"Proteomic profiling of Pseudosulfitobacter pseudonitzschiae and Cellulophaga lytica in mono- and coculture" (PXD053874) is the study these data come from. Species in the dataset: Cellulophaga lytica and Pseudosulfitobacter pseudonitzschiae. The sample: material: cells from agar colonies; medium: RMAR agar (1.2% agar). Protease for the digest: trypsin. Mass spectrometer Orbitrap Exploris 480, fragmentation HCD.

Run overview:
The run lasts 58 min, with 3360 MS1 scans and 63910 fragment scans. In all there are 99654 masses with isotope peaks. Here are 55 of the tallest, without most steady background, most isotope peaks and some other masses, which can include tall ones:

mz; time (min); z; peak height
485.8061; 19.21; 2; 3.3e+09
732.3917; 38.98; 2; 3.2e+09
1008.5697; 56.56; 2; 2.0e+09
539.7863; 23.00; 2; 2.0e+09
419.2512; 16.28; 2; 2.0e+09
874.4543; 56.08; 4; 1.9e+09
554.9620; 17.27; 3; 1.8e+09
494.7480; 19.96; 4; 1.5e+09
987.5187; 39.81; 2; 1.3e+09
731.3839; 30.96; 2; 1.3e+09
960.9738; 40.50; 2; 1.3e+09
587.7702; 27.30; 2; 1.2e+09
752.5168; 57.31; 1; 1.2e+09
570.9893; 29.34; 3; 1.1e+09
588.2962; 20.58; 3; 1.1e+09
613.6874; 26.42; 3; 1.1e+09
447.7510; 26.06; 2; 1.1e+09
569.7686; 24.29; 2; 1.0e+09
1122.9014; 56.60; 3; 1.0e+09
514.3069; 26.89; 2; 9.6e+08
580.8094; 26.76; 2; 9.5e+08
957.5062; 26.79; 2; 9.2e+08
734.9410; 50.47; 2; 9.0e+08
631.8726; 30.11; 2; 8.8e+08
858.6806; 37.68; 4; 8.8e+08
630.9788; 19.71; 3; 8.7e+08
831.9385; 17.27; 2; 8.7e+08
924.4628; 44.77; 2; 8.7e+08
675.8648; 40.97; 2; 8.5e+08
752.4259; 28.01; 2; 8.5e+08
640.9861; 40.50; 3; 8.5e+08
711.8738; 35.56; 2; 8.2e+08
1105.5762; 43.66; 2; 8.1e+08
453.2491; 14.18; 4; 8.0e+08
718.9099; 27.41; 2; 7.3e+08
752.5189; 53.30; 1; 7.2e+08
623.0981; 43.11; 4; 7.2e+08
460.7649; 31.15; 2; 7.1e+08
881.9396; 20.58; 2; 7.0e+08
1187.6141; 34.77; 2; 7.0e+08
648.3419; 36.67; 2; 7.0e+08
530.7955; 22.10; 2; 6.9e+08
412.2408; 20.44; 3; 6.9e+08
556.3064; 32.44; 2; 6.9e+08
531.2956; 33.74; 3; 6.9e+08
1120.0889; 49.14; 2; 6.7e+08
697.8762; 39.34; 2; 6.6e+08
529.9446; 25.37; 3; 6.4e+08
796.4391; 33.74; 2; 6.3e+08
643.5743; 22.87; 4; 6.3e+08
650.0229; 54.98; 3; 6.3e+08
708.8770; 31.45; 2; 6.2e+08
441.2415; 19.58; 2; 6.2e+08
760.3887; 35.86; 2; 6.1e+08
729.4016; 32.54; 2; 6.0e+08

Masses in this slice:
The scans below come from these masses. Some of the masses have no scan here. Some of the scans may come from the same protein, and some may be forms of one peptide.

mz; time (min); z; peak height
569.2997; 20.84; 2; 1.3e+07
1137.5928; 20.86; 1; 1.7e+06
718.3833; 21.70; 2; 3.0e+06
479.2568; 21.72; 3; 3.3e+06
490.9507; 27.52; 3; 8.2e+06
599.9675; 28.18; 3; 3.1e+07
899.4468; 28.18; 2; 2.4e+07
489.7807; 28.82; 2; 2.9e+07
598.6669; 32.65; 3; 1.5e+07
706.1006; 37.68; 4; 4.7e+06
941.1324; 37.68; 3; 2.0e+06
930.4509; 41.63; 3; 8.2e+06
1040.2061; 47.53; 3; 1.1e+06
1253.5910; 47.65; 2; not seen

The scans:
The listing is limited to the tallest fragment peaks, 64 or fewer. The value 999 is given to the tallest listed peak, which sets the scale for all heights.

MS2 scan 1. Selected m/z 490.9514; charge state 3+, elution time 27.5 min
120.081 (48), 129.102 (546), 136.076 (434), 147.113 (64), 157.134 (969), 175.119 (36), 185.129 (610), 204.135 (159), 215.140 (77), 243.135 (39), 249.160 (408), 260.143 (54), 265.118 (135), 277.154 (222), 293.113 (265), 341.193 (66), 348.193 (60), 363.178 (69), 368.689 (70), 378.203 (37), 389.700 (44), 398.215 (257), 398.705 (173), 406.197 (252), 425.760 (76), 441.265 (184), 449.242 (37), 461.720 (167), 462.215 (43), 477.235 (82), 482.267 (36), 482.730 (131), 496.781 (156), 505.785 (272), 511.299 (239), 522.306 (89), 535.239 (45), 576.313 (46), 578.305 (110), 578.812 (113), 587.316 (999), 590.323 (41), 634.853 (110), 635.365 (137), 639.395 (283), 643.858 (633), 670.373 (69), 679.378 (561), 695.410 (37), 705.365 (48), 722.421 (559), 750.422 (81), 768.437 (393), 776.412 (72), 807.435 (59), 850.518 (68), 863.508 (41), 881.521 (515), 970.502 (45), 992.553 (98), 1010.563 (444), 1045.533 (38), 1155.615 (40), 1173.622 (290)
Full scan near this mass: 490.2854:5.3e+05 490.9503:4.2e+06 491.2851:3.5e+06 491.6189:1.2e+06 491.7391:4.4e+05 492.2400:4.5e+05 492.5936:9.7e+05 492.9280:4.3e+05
Top candidate: LAIYELEKIGHGK, probability 99%
Fragment matches:
y1-18	129.10
imm. Y	136.08
y1	147.11
a2	157.13
b2	185.13
y2	204.14
int. EL-28	215.14
int. EL	243.14
int. IY-28	249.16
int. YE-28	265.12
int. IY	277.15
int. YE	293.11
y3	341.19
int. AIY	348.19
y4	398.22
int. IYE	406.20
y8^2+	441.27
int. AIYE	477.24
y9-18^2+	496.78
y9^2+	505.79
y5	511.30
int. YELE	535.24
y10^2+	587.32
b5	590.32
y11-18^2+	634.85
y6	639.40
y11^2+	643.86
y12-18^2+	670.37
y12^2+	679.38
y7-18	750.42
y7	768.44
y8-18	863.51
y8	881.52
y9-18	992.55
y9	1010.56
y10-18	1155.62
y10	1173.62

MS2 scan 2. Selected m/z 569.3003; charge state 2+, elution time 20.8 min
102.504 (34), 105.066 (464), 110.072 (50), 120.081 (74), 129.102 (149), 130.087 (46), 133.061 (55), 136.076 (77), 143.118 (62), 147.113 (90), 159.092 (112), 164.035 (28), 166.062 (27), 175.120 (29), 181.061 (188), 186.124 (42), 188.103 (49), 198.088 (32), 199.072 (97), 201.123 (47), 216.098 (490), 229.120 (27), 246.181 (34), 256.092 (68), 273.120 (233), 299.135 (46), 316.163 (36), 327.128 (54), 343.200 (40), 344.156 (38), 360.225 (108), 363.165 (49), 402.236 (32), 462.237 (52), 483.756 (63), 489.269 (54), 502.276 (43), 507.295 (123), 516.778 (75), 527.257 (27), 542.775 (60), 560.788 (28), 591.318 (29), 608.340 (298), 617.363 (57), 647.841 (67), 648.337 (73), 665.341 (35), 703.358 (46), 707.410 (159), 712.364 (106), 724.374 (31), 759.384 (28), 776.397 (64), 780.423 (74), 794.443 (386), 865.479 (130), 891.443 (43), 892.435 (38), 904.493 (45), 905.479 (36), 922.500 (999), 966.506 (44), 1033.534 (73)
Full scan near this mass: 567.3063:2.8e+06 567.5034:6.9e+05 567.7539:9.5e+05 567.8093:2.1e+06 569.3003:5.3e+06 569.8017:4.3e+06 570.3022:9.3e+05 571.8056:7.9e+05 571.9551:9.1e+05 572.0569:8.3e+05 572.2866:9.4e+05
Top candidate: SQGASVTFNVK, probability 99%
Fragment matches:
imm. F	120.08
y1-18	129.10
y1-17	130.09
y1	147.11
a2	188.10
b2-18	198.09
b2-17	199.07
int. VT	201.12
b2	216.10
y2	246.18
b3-17	256.09
b3	273.12
a4	316.16
b4-17	327.13
y3-17	343.20
b4	344.16
y3	360.23
int. TFN	363.17
int. VTFN	462.24
y4	507.30
y10-18^2+	516.78
prec-17^2+	560.79
y5-17	591.32
y5	608.34
y6	707.41
y7	794.44
y8	865.48
y9-18	904.49
y9-17	905.48
y9	922.50
y10-17	1033.53

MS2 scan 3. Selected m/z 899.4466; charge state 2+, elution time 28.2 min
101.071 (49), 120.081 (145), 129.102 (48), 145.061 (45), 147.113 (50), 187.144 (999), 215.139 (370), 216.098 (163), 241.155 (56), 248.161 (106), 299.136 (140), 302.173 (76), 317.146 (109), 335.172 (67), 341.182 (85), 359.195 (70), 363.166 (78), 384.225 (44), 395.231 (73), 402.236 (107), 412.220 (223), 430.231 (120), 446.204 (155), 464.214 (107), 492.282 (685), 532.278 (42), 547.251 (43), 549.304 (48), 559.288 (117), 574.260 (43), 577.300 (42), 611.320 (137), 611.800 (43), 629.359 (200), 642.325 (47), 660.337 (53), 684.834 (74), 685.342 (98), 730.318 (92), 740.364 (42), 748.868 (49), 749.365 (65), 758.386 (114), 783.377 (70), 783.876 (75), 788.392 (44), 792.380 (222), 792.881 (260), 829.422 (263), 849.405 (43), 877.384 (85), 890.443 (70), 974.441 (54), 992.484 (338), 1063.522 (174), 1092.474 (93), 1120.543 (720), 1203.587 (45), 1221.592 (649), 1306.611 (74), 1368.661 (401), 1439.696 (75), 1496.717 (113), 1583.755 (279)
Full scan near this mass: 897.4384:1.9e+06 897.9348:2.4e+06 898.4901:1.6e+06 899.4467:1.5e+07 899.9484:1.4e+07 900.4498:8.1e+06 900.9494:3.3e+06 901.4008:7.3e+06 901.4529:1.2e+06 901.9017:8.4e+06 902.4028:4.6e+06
Top candidate: TISGAFTGAYAEHPFTK, probability 99%
Fragment matches:
imm. F	120.08
y1-18	129.10
int. SG	145.06
y1	147.11
a2	187.14
b2	215.14
int. SGA	216.10
y2	248.16
b3	302.17
b4-18	341.18
b4	359.20
int. SGAF	363.17
y3	395.23
a5	402.24
b5-18	412.22
b5	430.23
y4	492.28
a6	549.30
b6-18	559.29
b6	577.30
b7-18	660.34
y12^2+	684.83
y12^2+ M+1	685.34
y14^2+	748.87
y14^2+ M+1	749.37
y6	758.39
y15-18^2+	783.38
y15-18^2+ M+1	783.88
b9-18	788.39
y15^2+	792.38
y15^2+ M+1	792.88
y7	829.42
prec-18^2+	890.44
y8	992.48
y9	1063.52
y10	1120.54
y11-18	1203.59
y11	1221.59
b13	1306.61
y12	1368.66
y13	1439.70
y14	1496.72
y15	1583.76

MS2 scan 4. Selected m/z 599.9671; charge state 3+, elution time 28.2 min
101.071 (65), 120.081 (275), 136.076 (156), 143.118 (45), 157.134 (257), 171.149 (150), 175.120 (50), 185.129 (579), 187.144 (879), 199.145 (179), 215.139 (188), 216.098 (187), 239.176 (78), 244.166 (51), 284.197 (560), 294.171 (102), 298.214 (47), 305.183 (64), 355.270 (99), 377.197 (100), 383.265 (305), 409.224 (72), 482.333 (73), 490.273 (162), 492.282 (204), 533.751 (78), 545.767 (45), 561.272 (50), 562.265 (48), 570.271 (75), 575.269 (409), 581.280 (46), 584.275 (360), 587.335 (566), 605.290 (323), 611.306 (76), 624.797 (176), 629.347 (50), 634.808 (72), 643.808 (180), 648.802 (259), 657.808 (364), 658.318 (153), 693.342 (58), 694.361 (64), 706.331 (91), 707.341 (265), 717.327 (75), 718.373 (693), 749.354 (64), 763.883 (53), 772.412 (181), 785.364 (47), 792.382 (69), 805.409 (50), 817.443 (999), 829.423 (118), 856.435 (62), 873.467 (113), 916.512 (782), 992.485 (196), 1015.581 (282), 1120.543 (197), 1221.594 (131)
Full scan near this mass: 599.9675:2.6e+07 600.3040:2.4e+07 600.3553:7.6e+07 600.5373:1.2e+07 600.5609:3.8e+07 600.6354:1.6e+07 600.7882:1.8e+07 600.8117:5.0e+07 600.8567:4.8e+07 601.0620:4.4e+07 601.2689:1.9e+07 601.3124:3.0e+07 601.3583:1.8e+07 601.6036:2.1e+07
Same neutral mass as scan 3, at another charge and at about the same time. Shared peaks include scan 3's b2, y4, y7, y8, y10, y11 and y15^2+.
Top candidate: TISGAFTGAYAEHPFTK, probability 90%
Fragment matches:
imm. F	120.08
imm. Y	136.08
a2	187.14
b2	215.14
y4	492.28
y11^2+	611.31
y5	629.35
y15^2+	792.38
y7	829.42
y8	992.49
y10	1120.54
y11	1221.59
Looks chimeric with: ALVVVLDNAASK [z=2] - b2 185.13, b3 284.20, y3 305.18, b4 383.27, b5 482.33, y6 605.29, y7 718.37, y8 817.44, y9 916.51, y10 1015.58

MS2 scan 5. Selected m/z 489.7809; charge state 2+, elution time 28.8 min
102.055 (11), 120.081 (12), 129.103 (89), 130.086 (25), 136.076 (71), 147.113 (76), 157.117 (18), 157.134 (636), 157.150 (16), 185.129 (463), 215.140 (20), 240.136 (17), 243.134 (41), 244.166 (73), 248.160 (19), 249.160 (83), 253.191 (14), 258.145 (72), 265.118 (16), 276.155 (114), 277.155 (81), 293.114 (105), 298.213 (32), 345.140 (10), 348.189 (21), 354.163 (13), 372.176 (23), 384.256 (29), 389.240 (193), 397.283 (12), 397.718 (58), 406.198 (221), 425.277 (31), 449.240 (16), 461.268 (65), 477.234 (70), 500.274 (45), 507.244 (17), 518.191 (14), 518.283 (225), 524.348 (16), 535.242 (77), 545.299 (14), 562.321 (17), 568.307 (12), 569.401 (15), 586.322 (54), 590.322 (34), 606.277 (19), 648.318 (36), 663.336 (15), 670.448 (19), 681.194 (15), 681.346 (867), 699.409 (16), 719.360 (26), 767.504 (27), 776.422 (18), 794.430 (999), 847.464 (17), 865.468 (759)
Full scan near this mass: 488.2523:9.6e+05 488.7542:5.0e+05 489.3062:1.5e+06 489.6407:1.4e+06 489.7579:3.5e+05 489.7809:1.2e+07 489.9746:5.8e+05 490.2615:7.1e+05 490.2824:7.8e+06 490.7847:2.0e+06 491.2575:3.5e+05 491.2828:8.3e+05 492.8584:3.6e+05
Relative to scan 1, the neutral mass is about 492.29 Da lighter. Shared peaks include scan 1's b2, b5 and y1. Shifted by that mass, divided by the ion's charge: scan 1's y7 to 276.16 (y2 here), y8 to 389.24 (y3 here), y9 to 518.28 (y4 here), y10 to 681.35 (y5 here), y11^2+ to 397.72 (y6^2+ here).
Top candidate: LAIYELEK, probability 99%
Fragment matches:
imm. E	102.06
y1-18	129.10
y1-17	130.09
imm. Y	136.08
y1	147.11
a2	157.13
b2	185.13
int. EL-28	215.14
int. EL	243.13
int. IY-28	249.16
y2-18	258.15
int. YE-28	265.12
y2	276.16
int. IY	277.16
int. YE	293.11
b3	298.21
int. ELE	372.18
y3	389.24
y6^2+	397.72
int. IYE	406.20
int. AIYE	477.23
y4-18	500.27
y4	518.28
int. YELE	535.24
a5	562.32
b5	590.32
y5-18	663.34
y5	681.35
y6-18	776.42
y6	794.43
y7-18	847.46
y7	865.47

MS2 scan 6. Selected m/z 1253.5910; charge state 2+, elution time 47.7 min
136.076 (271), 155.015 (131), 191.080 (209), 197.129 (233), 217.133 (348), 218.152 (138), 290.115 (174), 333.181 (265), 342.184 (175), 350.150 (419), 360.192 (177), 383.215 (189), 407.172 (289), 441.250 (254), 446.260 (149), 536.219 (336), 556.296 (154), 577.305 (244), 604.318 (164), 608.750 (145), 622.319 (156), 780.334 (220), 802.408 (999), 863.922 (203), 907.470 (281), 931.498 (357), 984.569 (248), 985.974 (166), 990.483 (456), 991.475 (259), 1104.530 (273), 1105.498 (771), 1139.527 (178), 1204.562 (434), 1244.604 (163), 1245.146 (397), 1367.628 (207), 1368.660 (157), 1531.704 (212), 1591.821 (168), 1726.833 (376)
Top candidate: YWGEPFPVYYVN[+0.9840]GMPQMIDAK, probability 90%
Fragment matches:
imm. Y	136.08
int. PV	197.13
y2	218.15
y3	333.18
int. PFP	342.18
b2	350.15
int. PVY	360.19
b3	407.17
int. PFPV	441.25
y4	446.26
b4	536.22
y5	577.31
int. PFPVY	604.32
b6	780.33
y7	802.41
y15^2+	863.92
y17^2+	985.97
y9	990.48
y10	1105.50
b9	1139.53
y11	1204.56
y12	1367.63
y15	1726.83

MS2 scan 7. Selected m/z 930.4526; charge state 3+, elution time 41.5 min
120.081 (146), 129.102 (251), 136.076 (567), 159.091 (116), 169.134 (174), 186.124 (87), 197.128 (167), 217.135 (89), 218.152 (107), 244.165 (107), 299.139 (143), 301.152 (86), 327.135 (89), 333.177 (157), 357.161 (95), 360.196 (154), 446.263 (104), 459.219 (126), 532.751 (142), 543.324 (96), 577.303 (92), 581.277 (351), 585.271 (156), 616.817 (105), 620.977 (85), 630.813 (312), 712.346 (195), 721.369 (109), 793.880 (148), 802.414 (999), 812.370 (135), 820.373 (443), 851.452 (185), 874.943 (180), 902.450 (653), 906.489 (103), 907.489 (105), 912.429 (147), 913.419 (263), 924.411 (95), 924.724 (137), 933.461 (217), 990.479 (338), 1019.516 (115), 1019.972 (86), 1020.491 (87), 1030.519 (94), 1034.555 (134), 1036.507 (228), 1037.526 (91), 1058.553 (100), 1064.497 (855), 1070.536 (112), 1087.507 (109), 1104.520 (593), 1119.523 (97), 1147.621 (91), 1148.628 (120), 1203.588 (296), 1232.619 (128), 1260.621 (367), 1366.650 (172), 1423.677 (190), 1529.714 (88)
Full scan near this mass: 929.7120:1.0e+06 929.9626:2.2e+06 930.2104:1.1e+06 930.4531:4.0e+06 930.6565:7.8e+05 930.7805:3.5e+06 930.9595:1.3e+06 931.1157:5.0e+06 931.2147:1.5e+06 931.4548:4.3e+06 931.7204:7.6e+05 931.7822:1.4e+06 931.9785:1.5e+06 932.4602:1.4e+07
Compared with scan 6, this peptide measures about 283.17 Da heavier. Shared peaks include scan 6's y2, y3, y4, y5, y7 and y9.
Top candidate: QRYWGEPFPVYYVNGMPQMIDAK, probability 99%
Fragment matches:
imm. F	120.08
y1-18	129.10
imm. Y	136.08
imm. W	159.09
int. PV-28	169.13
int. PV	197.13
y2	218.15
int. YY-28	299.14
int. YY	327.14
y3	333.18
int. MPQ	357.16
y4	446.26
b7^2+	459.22
b8^2+	532.75
y5	577.30
b9^2+	581.28
int. PQMID	585.27
b10^2+	630.81
b11^2+	712.35
b12^2+	793.88
y7	802.41
b6	820.37
y8	933.46
y9	990.48
a8	1036.51
b8	1064.50
y10-17	1087.51
y10	1104.52
y11	1203.59
a10	1232.62
b10	1260.62
y12	1366.65
b11	1423.68
y13	1529.71

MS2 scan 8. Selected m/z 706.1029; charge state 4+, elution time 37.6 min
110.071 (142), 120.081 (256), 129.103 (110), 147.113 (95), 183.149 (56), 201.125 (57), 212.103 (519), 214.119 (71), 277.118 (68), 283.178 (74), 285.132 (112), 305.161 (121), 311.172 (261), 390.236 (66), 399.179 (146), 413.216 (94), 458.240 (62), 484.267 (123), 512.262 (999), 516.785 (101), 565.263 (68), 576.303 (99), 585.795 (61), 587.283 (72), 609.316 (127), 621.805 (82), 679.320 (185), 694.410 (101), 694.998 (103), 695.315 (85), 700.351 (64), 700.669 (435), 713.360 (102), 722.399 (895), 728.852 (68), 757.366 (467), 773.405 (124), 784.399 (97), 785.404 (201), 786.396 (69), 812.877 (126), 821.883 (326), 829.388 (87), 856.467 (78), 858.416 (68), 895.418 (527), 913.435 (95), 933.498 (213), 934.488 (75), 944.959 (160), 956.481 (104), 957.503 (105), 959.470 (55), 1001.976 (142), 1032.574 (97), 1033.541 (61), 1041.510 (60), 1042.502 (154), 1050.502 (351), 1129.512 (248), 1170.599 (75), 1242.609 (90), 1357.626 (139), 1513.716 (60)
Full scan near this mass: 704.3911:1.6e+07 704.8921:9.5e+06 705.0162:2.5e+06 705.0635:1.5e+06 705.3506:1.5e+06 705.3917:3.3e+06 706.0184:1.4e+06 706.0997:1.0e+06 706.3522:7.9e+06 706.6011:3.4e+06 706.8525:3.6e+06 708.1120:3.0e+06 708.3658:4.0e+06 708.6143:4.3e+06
Top candidate: HFNIPIPNVFEGVDISEEAHADKDK, probability 99%
Fragment matches:
imm. H	110.07
imm. F	120.08
y1-18	129.10
y1	147.11
int. IS	201.13
int. PN	212.10
int. NV	214.12
int. FE	277.12
b2	285.13
b5^2+	305.16
int. PNV	311.17
y3	390.24
b3	399.18
b8-18^2+	458.24
a4	484.27
b4	512.26
b9^2+	516.79
y10^2+	565.26
y5	576.30
int. PNVFE	587.28
b5	609.32
y11^2+	621.81
y12^2+	679.32
a6	694.41
y19^3+	700.67
y6	713.36
b6	722.40
y13^2+	728.85
y14^2+	757.37
y7	784.40
y15-18^2+	812.88
y15^2+	821.88
y16^2+	895.42
y8	913.44
b8	933.50
y17^2+	944.96
y18^2+	1001.98
b9	1032.57
y19^2+	1050.50
y10	1129.51
y11	1242.61
y12	1357.63
y14	1513.72

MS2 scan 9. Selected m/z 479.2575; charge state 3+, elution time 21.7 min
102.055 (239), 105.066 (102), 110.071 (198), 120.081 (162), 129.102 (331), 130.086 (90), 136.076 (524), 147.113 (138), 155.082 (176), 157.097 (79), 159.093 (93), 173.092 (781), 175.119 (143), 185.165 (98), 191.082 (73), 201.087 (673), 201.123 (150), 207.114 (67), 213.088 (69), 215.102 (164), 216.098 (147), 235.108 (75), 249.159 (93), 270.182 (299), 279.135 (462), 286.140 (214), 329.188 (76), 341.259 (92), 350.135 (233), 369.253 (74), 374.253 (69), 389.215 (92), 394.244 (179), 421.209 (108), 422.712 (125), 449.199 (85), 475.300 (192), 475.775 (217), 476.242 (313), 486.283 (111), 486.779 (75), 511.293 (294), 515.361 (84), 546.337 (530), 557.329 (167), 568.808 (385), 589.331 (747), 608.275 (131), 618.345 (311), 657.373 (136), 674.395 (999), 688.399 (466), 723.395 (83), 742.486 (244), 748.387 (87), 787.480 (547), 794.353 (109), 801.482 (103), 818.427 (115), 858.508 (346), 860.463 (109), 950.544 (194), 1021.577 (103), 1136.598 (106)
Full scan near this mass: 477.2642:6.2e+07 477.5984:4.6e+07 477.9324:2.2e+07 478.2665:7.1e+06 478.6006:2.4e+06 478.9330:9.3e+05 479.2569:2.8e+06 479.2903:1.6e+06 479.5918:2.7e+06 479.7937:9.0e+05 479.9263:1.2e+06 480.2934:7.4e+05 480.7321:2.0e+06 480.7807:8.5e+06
Top candidate: AEVDAYIQATAKR, probability 99%
Fragment matches:
imm. E	102.06
imm. Y	136.08
a2	173.09
y1	175.12
b2	201.09
int. AY-28	207.11
int. VD	215.10
int. AY	235.11
int. VDA	286.14
y6-17^2+	329.19
int. DAY	350.14
y3	374.25
y7^2+	394.24
y4	475.30
y8^2+	475.78
y9^2+	511.29
y5	546.34
y10^2+	568.81
y11^2+	618.35
y6-17	657.37
y6	674.40
y7	787.48
y8	950.54
y9	1021.58
y10	1136.60
Looks chimeric with: VGLVLSGGGAK [z=2] - y1 147.11, b2 157.10, b3 270.18, b4 369.25, y5 389.22, y7 589.33, y8 688.40, y9 801.48, y10 858.51

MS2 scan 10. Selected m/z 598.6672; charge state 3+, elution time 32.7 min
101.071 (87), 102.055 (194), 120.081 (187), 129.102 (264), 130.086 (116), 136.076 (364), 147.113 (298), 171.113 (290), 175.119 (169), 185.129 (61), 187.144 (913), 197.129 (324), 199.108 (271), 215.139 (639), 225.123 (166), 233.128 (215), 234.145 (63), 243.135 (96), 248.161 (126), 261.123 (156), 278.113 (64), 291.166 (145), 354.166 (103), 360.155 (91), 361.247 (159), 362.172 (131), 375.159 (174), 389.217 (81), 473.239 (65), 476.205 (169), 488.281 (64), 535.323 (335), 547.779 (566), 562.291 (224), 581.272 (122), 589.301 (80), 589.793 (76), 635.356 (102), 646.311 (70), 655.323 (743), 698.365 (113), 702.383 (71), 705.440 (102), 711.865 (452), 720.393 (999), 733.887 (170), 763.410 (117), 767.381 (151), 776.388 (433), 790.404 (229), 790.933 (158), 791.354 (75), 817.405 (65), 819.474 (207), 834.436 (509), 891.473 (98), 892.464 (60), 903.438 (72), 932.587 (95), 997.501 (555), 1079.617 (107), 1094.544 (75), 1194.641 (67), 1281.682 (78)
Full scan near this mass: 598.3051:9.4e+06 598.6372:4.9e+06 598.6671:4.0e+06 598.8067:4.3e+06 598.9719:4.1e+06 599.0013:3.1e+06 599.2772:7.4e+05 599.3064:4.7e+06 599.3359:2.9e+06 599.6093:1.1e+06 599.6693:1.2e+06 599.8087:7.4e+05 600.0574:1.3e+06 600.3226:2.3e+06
Top candidate: TIIANSDFLNGLPYKK, probability 99%
Fragment matches:
imm. F	120.08
y1-18	129.10
y1-17	130.09
imm. Y	136.08
y1	147.11
a2	187.14
b2-18	197.13
b2	215.14
int. PYK	389.22
y4	535.32
y12^2+	698.37
y6	705.44
y13^2+	733.89
y7	819.47
y9	1079.62
y10	1194.64
y11	1281.68
Looks chimeric with: TPYNPFDLTK [z=2] - b2 199.11, y2 248.16, y3 361.25, b3 362.17, y6 720.39, y7 834.44, y8 997.50, y9 1094.54

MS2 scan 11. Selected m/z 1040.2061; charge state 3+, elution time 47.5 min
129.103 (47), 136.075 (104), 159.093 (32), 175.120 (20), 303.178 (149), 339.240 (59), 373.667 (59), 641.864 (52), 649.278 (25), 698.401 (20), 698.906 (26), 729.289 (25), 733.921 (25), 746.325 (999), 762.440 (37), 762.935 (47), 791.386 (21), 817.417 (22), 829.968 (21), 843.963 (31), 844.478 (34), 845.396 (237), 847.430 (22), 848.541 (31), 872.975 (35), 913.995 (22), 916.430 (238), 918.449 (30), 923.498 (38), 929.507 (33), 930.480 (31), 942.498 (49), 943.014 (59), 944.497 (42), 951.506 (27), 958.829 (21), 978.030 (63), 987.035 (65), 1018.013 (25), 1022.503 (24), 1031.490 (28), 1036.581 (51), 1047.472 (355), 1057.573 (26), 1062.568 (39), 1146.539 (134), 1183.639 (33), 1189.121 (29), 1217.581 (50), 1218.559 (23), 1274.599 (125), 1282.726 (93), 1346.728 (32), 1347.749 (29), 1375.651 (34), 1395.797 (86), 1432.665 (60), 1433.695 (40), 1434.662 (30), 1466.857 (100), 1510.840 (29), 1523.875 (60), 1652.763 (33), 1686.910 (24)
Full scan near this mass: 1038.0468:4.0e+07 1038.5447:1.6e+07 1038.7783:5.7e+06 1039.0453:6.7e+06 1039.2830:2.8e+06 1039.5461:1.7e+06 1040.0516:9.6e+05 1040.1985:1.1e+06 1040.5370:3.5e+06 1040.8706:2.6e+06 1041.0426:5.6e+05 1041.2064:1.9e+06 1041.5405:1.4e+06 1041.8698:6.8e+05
Top candidate: KPIPIWIGDYVLAGYGTGAVMAVPC[+71.0371]GDQR, probability 90%
Fragment matches:
imm. Y	136.08
imm. W	159.09
y1	175.12
y2	303.18
b3	339.24
y6^2+	373.67
b11^2+	641.86
y5	649.28
b12^2+	698.40
b12^2+ M+1	698.91
y6-17	729.29
b13^2+	733.92
y6	746.33
b14^2+	762.44
b14^2+ M+1	762.94
b15^2+	843.96
y7	845.40
b7	848.54
b17-18^2+	914.00
y8	916.43
b18-18^2+	942.50
b18-17^2+	943.01
b18^2+	951.51
b19-18^2+	978.03
b19^2+	987.04
b20^2+	1036.58
y9	1047.47
y10	1146.54
b10	1183.64
y11	1217.58
y12	1274.60
b11	1282.73
y13	1375.65
b12	1395.80
y14	1432.67
b13	1466.86
b14	1523.88
y16	1652.76
b15	1686.91

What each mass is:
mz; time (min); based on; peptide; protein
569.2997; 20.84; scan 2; SQGASVTFNVK; leuS
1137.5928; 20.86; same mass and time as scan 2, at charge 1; SQGASVTFNVK; leuS
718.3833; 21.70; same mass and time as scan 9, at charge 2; AEVDAYIQATAKR; leuS
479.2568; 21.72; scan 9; AEVDAYIQATAKR; leuS
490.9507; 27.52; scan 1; LAIYELEKIGHGK; leuS
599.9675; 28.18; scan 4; TISGAFTGAYAEHPFTK; leuS
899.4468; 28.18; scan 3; TISGAFTGAYAEHPFTK; leuS
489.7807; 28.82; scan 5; LAIYELEK; leuS
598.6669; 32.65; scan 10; TIIANSDFLNGLPYKK; leuS
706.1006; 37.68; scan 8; HFNIPIPNVFEGVDISEEAHADKDK; leuS
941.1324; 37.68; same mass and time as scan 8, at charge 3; HFNIPIPNVFEGVDISEEAHADKDK; leuS
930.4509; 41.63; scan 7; QRYWGEPFPVYYVNGMPQMIDAK; leuS
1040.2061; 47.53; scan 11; KPIPIWIGDYVLAGYGTGAVMAVPC[+71.0371]GDQR; leuS
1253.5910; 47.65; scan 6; YWGEPFPVYYVN[+0.9840]GMPQMIDAK; leuS

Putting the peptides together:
- Scans 1, 2, 3, 4, 5, 6, 7, 8, 9, 10 and 11: 10 peptides of Leucine--tRNA ligase (leuS, F0RDI9). These scans cover residues 283-293, 334-346, 357-402, 409-449, 453-465 and 480-502 of its 1017 residues.